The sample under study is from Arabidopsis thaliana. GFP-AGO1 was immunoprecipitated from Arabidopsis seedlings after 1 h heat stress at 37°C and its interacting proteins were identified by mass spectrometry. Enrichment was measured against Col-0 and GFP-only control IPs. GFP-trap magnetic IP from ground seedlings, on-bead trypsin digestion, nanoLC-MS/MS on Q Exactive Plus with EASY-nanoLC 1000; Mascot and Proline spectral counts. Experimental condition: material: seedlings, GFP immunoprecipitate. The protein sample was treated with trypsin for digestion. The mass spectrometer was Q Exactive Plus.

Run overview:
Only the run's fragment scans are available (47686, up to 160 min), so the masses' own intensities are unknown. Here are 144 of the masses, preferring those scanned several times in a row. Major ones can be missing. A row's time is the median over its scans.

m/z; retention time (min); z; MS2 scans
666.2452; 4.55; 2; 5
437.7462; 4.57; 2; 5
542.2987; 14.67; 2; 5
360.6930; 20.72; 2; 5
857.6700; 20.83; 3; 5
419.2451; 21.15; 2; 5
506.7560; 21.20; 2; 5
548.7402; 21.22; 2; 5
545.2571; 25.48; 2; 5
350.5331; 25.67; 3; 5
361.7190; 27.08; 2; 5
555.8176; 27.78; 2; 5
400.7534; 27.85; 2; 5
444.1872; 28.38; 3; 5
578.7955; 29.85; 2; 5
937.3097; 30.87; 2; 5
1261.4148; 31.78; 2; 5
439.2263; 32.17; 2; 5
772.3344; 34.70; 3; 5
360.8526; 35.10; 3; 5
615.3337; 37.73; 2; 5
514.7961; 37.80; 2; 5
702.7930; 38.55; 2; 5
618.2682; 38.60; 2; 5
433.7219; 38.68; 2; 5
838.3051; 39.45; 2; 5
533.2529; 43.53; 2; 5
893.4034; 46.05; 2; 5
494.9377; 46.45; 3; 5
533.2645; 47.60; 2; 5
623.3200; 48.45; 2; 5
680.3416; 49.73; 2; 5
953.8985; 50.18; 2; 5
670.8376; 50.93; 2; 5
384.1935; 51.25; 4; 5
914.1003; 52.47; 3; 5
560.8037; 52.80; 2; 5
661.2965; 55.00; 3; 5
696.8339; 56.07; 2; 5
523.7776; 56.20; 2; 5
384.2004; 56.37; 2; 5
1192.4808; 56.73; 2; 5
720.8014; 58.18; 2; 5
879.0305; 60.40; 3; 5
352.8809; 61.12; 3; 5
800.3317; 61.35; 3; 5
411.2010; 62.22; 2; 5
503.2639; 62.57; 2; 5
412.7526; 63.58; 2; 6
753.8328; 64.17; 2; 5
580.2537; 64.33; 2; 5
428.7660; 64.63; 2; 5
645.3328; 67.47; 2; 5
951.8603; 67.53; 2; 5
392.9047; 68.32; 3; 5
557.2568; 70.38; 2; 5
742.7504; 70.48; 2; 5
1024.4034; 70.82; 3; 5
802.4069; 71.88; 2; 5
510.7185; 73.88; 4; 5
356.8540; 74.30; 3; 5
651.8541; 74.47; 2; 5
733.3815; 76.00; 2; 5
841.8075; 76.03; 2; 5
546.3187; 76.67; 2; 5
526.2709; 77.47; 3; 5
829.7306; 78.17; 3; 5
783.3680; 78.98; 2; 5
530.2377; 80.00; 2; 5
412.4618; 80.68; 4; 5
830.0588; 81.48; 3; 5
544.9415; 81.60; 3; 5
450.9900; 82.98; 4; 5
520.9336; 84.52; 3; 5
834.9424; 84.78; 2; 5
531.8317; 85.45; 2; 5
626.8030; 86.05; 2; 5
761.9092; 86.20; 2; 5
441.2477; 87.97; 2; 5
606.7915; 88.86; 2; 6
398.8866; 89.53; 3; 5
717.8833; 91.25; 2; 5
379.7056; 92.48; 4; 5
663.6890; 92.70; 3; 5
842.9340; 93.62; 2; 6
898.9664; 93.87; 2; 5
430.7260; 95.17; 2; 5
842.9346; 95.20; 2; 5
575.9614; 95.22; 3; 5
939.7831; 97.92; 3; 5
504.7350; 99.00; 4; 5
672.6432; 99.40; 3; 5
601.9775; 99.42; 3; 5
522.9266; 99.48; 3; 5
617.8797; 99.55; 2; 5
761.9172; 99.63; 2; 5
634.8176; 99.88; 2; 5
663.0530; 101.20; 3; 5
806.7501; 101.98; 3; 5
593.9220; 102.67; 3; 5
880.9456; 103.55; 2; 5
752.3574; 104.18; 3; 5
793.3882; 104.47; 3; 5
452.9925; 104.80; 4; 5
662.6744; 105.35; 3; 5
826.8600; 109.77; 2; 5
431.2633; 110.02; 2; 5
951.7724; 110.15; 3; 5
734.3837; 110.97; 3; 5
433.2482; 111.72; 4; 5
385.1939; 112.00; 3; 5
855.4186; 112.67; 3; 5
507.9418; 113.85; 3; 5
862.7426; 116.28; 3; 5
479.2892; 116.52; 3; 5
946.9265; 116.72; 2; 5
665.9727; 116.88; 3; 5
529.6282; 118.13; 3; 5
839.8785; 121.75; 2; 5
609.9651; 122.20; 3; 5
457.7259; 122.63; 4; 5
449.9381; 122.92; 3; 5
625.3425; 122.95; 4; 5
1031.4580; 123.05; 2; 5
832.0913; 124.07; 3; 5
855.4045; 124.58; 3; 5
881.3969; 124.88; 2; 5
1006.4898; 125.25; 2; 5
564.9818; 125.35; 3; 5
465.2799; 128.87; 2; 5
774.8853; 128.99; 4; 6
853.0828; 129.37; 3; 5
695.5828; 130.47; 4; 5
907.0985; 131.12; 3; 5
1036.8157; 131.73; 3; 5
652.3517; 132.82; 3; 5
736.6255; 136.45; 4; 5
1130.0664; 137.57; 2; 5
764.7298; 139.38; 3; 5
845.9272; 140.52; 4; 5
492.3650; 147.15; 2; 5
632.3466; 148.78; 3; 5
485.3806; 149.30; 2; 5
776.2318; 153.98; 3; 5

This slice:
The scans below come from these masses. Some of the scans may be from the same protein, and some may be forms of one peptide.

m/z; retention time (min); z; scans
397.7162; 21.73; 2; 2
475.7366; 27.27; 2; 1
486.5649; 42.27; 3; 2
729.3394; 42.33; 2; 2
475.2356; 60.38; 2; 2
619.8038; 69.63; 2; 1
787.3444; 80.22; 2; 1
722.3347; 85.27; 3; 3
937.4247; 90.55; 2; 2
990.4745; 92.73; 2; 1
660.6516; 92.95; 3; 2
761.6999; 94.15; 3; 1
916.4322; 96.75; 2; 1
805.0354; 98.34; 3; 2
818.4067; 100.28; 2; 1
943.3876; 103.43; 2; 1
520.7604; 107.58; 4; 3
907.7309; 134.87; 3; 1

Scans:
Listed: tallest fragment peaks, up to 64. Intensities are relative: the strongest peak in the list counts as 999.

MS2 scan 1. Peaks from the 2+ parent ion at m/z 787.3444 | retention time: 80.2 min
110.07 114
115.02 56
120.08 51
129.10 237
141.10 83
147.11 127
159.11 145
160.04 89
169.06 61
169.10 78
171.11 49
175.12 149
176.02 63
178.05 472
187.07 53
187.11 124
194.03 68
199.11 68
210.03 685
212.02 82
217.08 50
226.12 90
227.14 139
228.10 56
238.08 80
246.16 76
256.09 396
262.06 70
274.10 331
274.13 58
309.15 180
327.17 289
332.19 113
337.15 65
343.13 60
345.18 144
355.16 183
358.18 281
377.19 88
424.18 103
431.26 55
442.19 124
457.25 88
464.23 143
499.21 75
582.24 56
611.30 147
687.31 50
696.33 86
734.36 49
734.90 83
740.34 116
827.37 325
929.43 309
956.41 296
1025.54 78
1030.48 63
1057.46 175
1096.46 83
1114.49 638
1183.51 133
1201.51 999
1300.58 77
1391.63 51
Marked peaks: 175.12 is y1+, 246.16 is y2+, 377.19 is y3+, 464.23 is y4+, 611.30 is y5+, 740.34 is y6+, 827.37 is y7+, 956.41 is y8+, 1057.46 is y9+, 1114.49 is y10+, 1201.51 is y11+, 1300.58 is y12+, 187.07 is b2+, 274.10 is b3+, 1096.46 is y10-H2O+, 1183.51 is y11-H2O+, 169.06 is b2-H2O+, 256.09 is b3-H2O+, 355.16 is b4-H2O+, 442.19 is b5-H2O+, 499.21 is b6-H2O+, 159.11 is SV-CO internal, 169.10 is SV-H2O internal, 187.11 is SV internal, 217.08 is ES internal, 345.18 is VSGT internal, 120.08 is immonium F
Potential peptides:
1. EGSVSGTESEFSMAR - confident, 99%
Protein: Autophagy-related protein 13a (ATG13A, Q9SCK0)

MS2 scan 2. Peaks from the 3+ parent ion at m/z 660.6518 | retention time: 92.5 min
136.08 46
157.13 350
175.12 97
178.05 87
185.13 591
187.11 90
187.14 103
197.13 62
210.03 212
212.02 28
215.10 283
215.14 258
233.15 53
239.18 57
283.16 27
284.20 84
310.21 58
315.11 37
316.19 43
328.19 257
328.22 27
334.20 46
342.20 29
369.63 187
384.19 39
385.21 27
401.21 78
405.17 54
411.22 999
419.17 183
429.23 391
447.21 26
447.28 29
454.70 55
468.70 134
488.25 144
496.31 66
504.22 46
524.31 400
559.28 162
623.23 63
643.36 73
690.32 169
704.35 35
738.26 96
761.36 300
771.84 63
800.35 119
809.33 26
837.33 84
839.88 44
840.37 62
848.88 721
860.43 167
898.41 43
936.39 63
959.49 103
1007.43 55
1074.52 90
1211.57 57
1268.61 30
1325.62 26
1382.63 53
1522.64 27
Marked peaks: 175.12 is y1+, 488.25 is y4+, 559.28 is y5+, 690.32 is y6+, 761.36 is y7+, 860.43 is y8+, 959.49 is y9+, 1074.52 is y10+, 1211.57 is y11+, 1268.61 is y12+, 1325.62 is y13+, 771.84 is y15++, 800.35 is y16++, 848.88 is y17++, 898.41 is y18++, 185.13 is b2+, 284.20 is b3+, 384.19 is y3-NH3+, 839.88 is y17-H2O++, 840.37 is y17-NH3++, 157.13 is a2+, 187.11 is DV-CO internal, 197.13 is VP internal, 215.10 is DV internal, 310.21 is LVP internal, 315.11 is PGC(cam) internal, 385.21 is DVVA internal
Potential peptides:
1. ALVPGC(cam)GGGHDVVAMASPER - confident, 99%
Protein: Thiocyanate methyltransferase 1 (HOL1, Q0WP12)

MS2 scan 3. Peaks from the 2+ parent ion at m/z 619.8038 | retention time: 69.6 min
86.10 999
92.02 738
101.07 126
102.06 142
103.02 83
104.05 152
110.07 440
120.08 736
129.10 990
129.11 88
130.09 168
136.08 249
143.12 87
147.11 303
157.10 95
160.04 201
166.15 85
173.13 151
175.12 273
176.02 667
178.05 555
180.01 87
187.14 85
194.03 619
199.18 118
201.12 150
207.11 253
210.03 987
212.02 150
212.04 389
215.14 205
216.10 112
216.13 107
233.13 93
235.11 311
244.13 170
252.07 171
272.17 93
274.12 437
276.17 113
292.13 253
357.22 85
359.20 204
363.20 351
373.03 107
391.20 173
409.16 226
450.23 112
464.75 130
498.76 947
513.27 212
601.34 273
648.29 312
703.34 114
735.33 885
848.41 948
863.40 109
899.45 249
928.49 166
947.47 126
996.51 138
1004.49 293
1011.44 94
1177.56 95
Marked peaks: 175.12 is y1+, 272.17 is y2+, 359.20 is y3+, 648.29 is y6+, 735.33 is y7+, 848.41 is y8+, 947.47 is y9+, 1004.49 is y10+, 235.11 is b2+, 292.13 is b3+, 391.20 is b4+, 274.12 is b3-H2O+, 207.11 is a2+, 363.20 is a4+, 244.13 is SGV internal, 86.10 is immonium L/I, 120.08 is immonium F
Potential peptides:
1. FSGVLSSSDSPR - confident, 99%
Protein: Autophagy-related protein 13a (ATG13A, Q9SCK0)

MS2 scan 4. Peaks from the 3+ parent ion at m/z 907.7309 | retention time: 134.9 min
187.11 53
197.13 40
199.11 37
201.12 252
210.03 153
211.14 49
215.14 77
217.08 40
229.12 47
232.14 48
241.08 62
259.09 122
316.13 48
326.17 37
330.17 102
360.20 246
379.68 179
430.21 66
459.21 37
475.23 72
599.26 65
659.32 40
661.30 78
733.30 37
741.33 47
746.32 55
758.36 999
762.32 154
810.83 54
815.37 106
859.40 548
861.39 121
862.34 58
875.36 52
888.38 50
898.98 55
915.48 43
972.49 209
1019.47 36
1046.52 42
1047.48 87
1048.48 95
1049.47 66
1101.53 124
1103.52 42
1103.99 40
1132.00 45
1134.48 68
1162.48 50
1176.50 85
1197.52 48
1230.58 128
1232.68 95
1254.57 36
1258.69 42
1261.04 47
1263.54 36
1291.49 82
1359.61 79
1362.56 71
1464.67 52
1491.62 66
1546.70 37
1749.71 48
Marked peaks: 232.14 is y2+, 360.20 is y3+, 475.23 is y4+, 661.30 is y5+, 758.36 is y6+, 379.68 is y6++, 859.40 is y7+, 430.21 is y7++, 972.49 is y8+, 1101.53 is y9+, 1230.58 is y10+, 1359.61 is y11+, 1132.00 is y18++, 1261.04 is y20++, 201.12 is b2+, 330.17 is b3+, 459.21 is b4+, 888.38 is b8+, 1176.50 is b10+, 1491.62 is b12+, 746.32 is b12++, 810.83 is b13++, 1749.71 is b14+, 875.36 is b14++, 197.13 is IT-H2O internal, 199.11 is TP internal, 215.14 is IT internal, 229.12 is VE internal, 241.08 is EE-H2O internal, 259.09 is EE internal, 316.13 is WE internal
Potential peptides:
1. TVEEGGWEKC(cam)WEEEITPWDQGR - confident, 99%
Protein: Thiocyanate methyltransferase 1 (HOL1, Q0WP12)

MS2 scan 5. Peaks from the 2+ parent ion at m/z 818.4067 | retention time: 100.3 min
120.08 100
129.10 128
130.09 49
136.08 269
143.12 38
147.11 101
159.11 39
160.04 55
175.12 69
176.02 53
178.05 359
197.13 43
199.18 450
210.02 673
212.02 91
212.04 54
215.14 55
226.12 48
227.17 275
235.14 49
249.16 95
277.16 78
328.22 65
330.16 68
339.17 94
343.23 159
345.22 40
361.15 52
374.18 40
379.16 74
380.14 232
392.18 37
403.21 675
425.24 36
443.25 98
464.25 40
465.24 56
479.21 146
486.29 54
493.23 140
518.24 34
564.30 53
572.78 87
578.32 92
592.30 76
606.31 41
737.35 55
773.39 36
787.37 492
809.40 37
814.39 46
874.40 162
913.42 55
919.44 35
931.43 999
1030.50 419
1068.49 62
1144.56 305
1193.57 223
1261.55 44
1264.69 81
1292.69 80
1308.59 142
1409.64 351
Marked peaks: 175.12 is y1+, 403.21 is y3+, 518.24 is y4+, 787.37 is y7+, 874.40 is y8+, 931.43 is y9+, 1030.50 is y10+, 1193.57 is y11+, 1308.59 is y12+, 1409.64 is y13+, 227.17 is b2+, 328.22 is b3+, 443.25 is b4+, 606.31 is b5+, 913.42 is y9-H2O+, 425.24 is b4-H2O+, 199.18 is a2+, 578.32 is a5+, 809.40 is precursor-H2O++, 197.13 is IT-H2O internal, 215.14 is IT internal, 380.14 is TDY internal, 479.21 is TDYV internal, 493.23 is ITDY internal, 136.08 is immonium Y
Potential peptides:
1. IITDYVGSPATDPMR - confident, 99%
Protein: Autophagy-related protein 13a (ATG13A, Q9SCK0)

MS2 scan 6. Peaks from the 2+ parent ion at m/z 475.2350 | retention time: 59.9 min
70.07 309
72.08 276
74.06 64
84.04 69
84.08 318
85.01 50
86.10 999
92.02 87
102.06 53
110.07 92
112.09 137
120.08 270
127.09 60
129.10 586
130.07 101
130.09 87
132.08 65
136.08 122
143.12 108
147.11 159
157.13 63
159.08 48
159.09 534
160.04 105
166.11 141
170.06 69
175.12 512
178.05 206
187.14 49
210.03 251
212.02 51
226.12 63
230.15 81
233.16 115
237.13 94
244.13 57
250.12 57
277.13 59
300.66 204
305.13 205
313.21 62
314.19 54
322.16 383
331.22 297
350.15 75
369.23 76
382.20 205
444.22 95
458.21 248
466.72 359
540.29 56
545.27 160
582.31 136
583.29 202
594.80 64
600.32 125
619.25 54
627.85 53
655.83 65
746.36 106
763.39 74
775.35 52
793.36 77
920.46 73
Marked peaks: 175.12 is y1+, 331.22 is y2+, 600.32 is y5+, 300.66 is y5++, 763.39 is y6+, 382.20 is y6++, 350.15 is b2+, 619.25 is b5+, 775.35 is b6+, 313.21 is y2-H2O+, 314.19 is y2-NH3+, 582.31 is y5-H2O+, 583.29 is y5-NH3+, 746.36 is y6-NH3+, 322.16 is a2+, 466.72 is precursor-NH3++, 70.07 is immonium P, 112.09 is immonium R-NH3, 136.08 is immonium Y, 159.09 is immonium W
Potential peptides:
1. WYGPDRR - confident, 98%
Protein: Chlorophyll a-b binding protein CP26, chloroplastic (LHCB5, Q9XF89)

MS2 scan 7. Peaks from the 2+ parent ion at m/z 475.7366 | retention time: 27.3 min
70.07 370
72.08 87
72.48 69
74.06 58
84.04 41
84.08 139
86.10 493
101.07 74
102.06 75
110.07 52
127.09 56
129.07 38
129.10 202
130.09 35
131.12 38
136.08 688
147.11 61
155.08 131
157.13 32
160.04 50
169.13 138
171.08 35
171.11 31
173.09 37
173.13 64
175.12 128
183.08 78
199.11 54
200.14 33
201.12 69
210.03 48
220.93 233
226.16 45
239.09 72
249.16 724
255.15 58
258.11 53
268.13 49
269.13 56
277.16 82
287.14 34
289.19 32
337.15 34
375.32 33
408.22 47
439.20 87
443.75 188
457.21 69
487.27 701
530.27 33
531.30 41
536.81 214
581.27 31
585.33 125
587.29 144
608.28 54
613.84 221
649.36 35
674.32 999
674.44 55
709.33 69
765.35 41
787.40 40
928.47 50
Marked peaks: 175.12 is y1+, 530.27 is y5+, 587.29 is y6+, 674.32 is y7+, 787.40 is y8+, 277.16 is b2+, 255.15 is y2-NH3+, 249.16 is a2+, 173.13 is IS-CO internal, 201.12 is IS internal, 70.07 is immonium P, 86.10 is immonium L/I, 136.08 is immonium Y
Potential peptides:
1. YISGGNSPR - confident, 98%
Protein: Autophagy-related protein 13a (ATG13A, Q9SCK0)

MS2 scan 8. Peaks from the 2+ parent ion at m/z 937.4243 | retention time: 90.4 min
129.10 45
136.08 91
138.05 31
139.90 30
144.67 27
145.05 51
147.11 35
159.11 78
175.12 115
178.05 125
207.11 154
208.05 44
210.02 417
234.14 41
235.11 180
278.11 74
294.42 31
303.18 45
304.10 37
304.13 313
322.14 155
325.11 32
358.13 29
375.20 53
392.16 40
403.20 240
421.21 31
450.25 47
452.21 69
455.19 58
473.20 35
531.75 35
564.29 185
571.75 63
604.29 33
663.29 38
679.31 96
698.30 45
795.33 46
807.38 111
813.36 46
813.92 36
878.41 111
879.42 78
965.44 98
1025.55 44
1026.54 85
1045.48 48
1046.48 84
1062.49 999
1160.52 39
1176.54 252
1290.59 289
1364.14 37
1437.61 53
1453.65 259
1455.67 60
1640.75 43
Marked peaks: 175.12 is y1+, 303.18 is y2+, 450.25 is y3+, 564.29 is y4+, 679.31 is y5+, 807.38 is y6+, 878.41 is y7+, 965.44 is y8+, 1062.49 is y9+, 531.75 is y9++, 1176.54 is y10+, 1290.59 is y11+, 1453.65 is y12+, 235.11 is b2+, 322.14 is b3+, 421.21 is b4+, 698.30 is b6+, 304.13 is b3-H2O+, 403.20 is b4-H2O+, 795.33 is b7-NH3+, 207.11 is a2+, 278.11 is YN internal, 358.13 is QDN internal, 392.16 is YNN internal, 136.08 is immonium Y
Potential peptides:
1. SFSVYNNPSAQDNFQR - confident, 99%
Protein: GYF domain-containing protein (At1g24300, F4I983)

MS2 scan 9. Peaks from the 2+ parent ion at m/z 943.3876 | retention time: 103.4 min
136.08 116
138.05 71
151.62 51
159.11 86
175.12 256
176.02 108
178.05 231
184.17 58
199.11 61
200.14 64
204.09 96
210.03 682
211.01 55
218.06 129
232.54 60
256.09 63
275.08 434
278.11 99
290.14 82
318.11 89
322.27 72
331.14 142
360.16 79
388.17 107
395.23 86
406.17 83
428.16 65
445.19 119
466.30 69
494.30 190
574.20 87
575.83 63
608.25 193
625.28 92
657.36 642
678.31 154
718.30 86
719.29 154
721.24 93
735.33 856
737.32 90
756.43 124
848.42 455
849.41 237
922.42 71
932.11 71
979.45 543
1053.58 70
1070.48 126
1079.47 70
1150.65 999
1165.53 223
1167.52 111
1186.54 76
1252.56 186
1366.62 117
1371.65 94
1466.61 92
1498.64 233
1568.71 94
Marked peaks: 175.12 is y1+, 290.14 is y2+, 678.31 is y6+, 735.33 is y7+, 848.42 is y8+, 979.45 is y9+, 1165.53 is y10+, 1252.56 is y11+, 1366.62 is y12+, 318.11 is b3+, 721.24 is b7+, 718.30 is y7-NH3+
Potential peptides:
1. MGEDSNSWMLGGTTEDR - confident, 99%
Protein: GYF domain-containing protein (At1g24300, F4I983)
Probable second peptide in the scan: C(cam)GINYQPPTVVPGGDLAK (2+, m/z 943.48): 218.06 is b2+, 331.14 is b3+, 445.19 is b4+, 608.25 is b5+, 657.36 is y7+, 756.43 is y8+, 1150.65 is y12+

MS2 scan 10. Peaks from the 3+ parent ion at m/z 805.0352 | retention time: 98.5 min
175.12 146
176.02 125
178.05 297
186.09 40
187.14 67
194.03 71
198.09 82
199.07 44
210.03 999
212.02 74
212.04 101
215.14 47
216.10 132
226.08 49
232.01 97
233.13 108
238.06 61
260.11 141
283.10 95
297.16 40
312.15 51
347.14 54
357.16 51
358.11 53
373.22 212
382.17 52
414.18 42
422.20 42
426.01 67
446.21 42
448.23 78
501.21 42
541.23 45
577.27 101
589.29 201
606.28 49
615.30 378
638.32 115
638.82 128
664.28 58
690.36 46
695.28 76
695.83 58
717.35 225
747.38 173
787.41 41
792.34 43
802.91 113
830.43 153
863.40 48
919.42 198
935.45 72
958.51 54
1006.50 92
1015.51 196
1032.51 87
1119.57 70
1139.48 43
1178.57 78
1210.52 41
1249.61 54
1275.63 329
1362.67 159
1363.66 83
Marked peaks: 175.12 is y1+, 373.22 is y3+, 589.29 is y5+, 717.35 is y6+, 830.43 is y7+, 958.51 is y8+, 1015.51 is y9+, 1178.57 is y10+, 1275.63 is y11+, 638.32 is y11++, 1362.67 is y12+, 260.11 is b2+, 347.14 is b3+, 695.28 is b6+, 792.34 is b7+, 357.16 is PMQ internal, 414.18 is GPMQ internal, 446.21 is QYGP internal, 638.82 is y11++ iso1
Potential peptides:
1. MQSQYGPMQSPYGQLQSEPTR - confident, 99%
Protein: GYF domain-containing protein (At1g24300, F4I983)

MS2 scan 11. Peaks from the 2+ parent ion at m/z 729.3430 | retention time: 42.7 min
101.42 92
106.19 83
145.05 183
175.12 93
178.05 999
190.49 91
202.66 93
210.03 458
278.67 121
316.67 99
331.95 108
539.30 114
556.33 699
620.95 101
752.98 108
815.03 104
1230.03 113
Marked peaks: 175.12 is y1+, 556.33 is y4+, 539.30 is y4-NH3+
Potential peptides:
1. MVENTPDDPRQR - possible, 60%
Protein: UDP-glucuronic acid decarboxylase 3 (UXS3, Q9FIE8) (or a close relative), if the peptide is right

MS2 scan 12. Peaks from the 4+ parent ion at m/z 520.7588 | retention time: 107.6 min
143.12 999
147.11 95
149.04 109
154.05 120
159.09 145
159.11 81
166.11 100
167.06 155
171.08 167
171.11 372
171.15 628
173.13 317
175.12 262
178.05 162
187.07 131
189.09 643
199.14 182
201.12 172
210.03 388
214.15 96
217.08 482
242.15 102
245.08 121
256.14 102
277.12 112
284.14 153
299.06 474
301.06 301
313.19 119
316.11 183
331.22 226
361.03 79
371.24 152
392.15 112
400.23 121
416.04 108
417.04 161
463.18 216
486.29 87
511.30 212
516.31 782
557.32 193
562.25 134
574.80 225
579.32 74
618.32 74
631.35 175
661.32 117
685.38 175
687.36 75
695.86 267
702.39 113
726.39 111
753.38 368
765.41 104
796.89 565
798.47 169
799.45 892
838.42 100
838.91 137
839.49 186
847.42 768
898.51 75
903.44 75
Marked peaks: 175.12 is y1+, 331.22 is y2+, 166.11 is y2++, 574.80 is y9++, 631.35 is y10++, 695.86 is y11++, 753.38 is y12++, 796.89 is y13++, 847.42 is y14++, 171.11 is b2+, 838.42 is y14-H2O++, 838.91 is y14-NH3++, 143.12 is a2+, 159.09 is immonium W
Potential peptides:
1. AVSETSDELAKWYGPDRR - confident, 99%
Protein: Chlorophyll a-b binding protein CP26, chloroplastic (LHCB5, Q9XF89)

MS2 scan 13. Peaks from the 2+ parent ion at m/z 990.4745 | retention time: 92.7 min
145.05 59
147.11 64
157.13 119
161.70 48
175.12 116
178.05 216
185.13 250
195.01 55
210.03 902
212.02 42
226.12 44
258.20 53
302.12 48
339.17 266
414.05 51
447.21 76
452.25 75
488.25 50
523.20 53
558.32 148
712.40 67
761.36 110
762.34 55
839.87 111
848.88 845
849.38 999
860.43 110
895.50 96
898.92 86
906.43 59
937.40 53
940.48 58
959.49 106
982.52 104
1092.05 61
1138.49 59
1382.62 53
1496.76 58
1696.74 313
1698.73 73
Same neutral mass as scan 2, at another charge and at about the same time. Recurring here: scan 2's b2+, y1+, y4+, y7+, y8+, y9+ and y17++.
Marked peaks: 175.12 is y1+, 488.25 is y4+, 761.36 is y7+, 860.43 is y8+, 959.49 is y9+, 1382.62 is y14+, 1696.74 is y17+, 848.88 is y17++, 185.13 is b2+, 906.43 is b10+, 839.87 is y17-H2O++, 157.13 is a2+, 849.38 is y17++ iso1
Potential peptides:
1. ALVPGC(cam)GGGHDVVAMASPER - probable, 90%
Protein: Thiocyanate methyltransferase 1 (HOL1, Q0WP12)

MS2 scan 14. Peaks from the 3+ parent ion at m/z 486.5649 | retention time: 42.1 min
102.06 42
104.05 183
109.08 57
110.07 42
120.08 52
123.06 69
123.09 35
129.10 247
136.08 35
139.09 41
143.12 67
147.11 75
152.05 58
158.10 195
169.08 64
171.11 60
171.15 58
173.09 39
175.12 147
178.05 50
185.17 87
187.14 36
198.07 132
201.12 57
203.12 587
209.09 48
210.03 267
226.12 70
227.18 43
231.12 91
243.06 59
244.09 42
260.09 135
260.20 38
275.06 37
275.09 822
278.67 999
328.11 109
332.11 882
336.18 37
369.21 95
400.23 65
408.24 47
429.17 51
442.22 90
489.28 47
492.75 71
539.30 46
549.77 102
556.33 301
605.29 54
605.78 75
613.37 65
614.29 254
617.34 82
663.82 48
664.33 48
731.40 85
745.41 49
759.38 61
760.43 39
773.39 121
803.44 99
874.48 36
Marked peaks: 175.12 is y1+, 556.33 is y4+, 278.67 is y4++, 336.18 is y5++, 442.22 is y7++, 492.75 is y8++, 549.77 is y9++, 614.29 is y10++, 663.82 is y11++, 231.12 is b2+, 539.30 is y4-NH3+, 605.29 is y10-H2O++, 605.78 is y10-NH3++, 203.12 is a2+, 328.11 is PDD internal, 102.06 is immonium E, 104.05 is immonium M
Potential peptides:
1. MVENTPDDPRQR - confident, 99%
Protein: UDP-glucuronic acid decarboxylase 3 (UXS3, Q9FIE8) (or a close relative)

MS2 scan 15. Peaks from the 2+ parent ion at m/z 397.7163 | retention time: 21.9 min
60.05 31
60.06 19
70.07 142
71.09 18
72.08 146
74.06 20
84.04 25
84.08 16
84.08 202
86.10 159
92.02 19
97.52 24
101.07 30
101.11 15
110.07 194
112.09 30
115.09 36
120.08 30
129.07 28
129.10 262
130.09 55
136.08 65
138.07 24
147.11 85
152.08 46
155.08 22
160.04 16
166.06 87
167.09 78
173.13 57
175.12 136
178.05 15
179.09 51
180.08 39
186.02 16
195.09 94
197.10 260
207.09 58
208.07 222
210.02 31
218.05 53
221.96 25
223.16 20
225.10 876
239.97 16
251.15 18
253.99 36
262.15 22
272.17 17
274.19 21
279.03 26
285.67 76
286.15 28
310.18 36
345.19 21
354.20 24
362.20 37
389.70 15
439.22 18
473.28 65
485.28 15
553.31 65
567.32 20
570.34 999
Marked peaks: 175.12 is y1+, 473.28 is y4+, 570.34 is y5+, 285.67 is y5++, 354.20 is y6++, 225.10 is b2+, 286.15 is y2-NH3+, 553.31 is y5-NH3+, 207.09 is b2-H2O+, 60.05 is a1+, 197.10 is a2+, 155.08 is PG internal, 70.07 is immonium P, 84.04 is immonium Q-NH3, 86.10 is immonium L/I, 101.07 is immonium Q, 110.07 is immonium H, 112.09 is immonium R-NH3
Potential peptides:
1. SHPGIQR - probable, 95%
Protein: GYF domain-containing protein (At1g24300, F4I983)

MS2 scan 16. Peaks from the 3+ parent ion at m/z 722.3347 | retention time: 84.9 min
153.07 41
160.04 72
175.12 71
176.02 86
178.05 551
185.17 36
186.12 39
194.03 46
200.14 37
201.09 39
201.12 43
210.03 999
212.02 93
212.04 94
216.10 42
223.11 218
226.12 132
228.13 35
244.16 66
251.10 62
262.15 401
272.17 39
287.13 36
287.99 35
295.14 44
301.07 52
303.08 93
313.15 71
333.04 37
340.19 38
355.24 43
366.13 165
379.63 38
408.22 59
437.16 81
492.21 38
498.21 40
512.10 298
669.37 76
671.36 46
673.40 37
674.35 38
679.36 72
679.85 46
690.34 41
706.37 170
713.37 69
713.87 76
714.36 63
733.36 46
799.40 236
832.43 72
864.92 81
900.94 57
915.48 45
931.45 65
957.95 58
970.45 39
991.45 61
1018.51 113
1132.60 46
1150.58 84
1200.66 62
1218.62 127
Marked peaks: 175.12 is y1+, 262.15 is y2+, 706.37 is y13++, 799.40 is y15++, 864.92 is y16++, 957.95 is y18++, 251.10 is b2+, 366.13 is b3+, 437.16 is b4+, 223.11 is a2+
Potential peptides:
1. SYDAMGEPTGAIDNRPIDSR - probable, 90%
Protein: GYF domain-containing protein (At1g24300, F4I983)

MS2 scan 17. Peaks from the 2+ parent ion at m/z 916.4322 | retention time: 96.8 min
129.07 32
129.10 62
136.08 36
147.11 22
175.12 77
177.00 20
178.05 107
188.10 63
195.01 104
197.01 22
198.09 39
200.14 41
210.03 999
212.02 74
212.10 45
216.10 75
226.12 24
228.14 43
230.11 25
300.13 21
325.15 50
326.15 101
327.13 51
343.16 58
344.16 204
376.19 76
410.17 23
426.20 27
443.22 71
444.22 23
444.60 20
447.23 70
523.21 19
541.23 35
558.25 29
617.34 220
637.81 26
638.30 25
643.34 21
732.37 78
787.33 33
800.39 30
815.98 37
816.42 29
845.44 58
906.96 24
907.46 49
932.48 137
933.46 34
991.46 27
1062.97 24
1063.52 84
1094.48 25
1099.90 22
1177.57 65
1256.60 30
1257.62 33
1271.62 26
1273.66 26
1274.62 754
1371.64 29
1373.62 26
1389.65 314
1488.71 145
Marked peaks: 175.12 is y1+, 376.19 is y3+, 447.23 is y4+, 617.34 is y6+, 732.37 is y7+, 845.44 is y8+, 932.48 is y9+, 1063.52 is y10+, 1177.57 is y11+, 1274.62 is y12+, 637.81 is y12++, 1389.65 is y13+, 1488.71 is y14+, 216.10 is b2+, 344.16 is b3+, 443.22 is b4+, 558.25 is b5+, 1256.60 is y12-H2O+, 1371.64 is y13-H2O+, 198.09 is b2-H2O+, 326.15 is b3-H2O+, 327.13 is b3-NH3+, 426.20 is b4-NH3+, 541.23 is b5-NH3+, 188.10 is a2+, 200.14 is QV-CO internal, 212.10 is PN internal, 228.14 is QV internal, 230.11 is TQ internal, 343.16 is QVD internal
Potential peptides:
1. NTQVDPNMSLDGLASNR - confident, 99%
Protein: GYF domain-containing protein (At1g24300, F4I983)

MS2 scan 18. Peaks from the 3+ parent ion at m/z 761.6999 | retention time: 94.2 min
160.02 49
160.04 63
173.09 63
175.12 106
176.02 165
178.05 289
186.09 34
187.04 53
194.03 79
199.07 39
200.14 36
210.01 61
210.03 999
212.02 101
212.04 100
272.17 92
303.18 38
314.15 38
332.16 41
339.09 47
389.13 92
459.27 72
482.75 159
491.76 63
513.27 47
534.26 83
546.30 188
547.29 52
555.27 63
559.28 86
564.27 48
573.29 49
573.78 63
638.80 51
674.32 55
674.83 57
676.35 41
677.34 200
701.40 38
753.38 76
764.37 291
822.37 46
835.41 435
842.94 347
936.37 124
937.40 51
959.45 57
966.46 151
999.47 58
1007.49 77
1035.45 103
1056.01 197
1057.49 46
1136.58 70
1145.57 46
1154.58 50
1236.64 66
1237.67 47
Marked peaks: 175.12 is y1+, 303.18 is y2+, 459.27 is y4+, 546.30 is y5+, 677.34 is y6+, 764.37 is y7+, 835.41 is y8+, 966.46 is y9+, 1007.49 is y18++, 1056.01 is y19++, 173.09 is b2+, 1154.58 is b11+, 1136.58 is b11-H2O+
Potential peptides:
1. TAPPLRQDSSTYMASMSGVQR - confident, 99%
Protein: Autophagy-related protein 13a (ATG13A, Q9SCK0)

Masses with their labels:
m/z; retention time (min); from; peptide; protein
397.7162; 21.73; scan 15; SHPGIQR; GYF domain-containing protein (F4I983)
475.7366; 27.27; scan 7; YISGGNSPR; ATG13A
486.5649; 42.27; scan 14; MVENTPDDPRQR; UXS3 (or a close relative)
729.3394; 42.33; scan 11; MVENTPDDPRQR (uncertain); UXS3 (or a close relative), if the peptide is right
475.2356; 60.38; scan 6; WYGPDRR; LHCB5
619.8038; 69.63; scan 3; FSGVLSSSDSPR; ATG13A
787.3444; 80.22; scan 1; EGSVSGTESEFSMAR; ATG13A
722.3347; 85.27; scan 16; SYDAMGEPTGAIDNRPIDSR; GYF domain-containing protein (F4I983)
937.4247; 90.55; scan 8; SFSVYNNPSAQDNFQR; GYF domain-containing protein (F4I983)
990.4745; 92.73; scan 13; ALVPGC(cam)GGGHDVVAMASPER; HOL1
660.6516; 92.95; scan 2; ALVPGC(cam)GGGHDVVAMASPER; HOL1
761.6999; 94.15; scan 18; TAPPLRQDSSTYMASMSGVQR; ATG13A
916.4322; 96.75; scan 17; NTQVDPNMSLDGLASNR; GYF domain-containing protein (F4I983)
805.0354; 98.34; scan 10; MQSQYGPMQSPYGQLQSEPTR; GYF domain-containing protein (F4I983)
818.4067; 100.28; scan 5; IITDYVGSPATDPMR; ATG13A
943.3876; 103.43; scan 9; MGEDSNSWMLGGTTEDR; GYF domain-containing protein (F4I983)
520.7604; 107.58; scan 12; AVSETSDELAKWYGPDRR; LHCB5
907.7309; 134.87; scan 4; TVEEGGWEKC(cam)WEEEITPWDQGR; HOL1

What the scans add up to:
- Scans 1, 3, 5, 7 and 18: 5 peptides of Autophagy-related protein 13a (ATG13A, Q9SCK0). These scans cover residues 241-255, 351-359, 449-460 and 535-570 of its 603 residues.
- Scans 2, 4 and 13: 2 peptides of Thiocyanate methyltransferase 1 (HOL1, Q0WP12). These scans cover residues 30-51 and 70-89 of its 227 residues.
- Scans 6 and 12: 2 peptides of Chlorophyll a-b binding protein CP26, chloroplastic (LHCB5, Q9XF89). These scans cover residues 51-68 of its 280 residues.
- Scans 8, 9, 10, 15, 16 and 17: 6 peptides of GYF domain-containing protein (At1g24300, F4I983). These scans cover residues 582-597, 699-718, 720-736, 932-952, 998-1004 and 1157-1173 of its 1495 residues.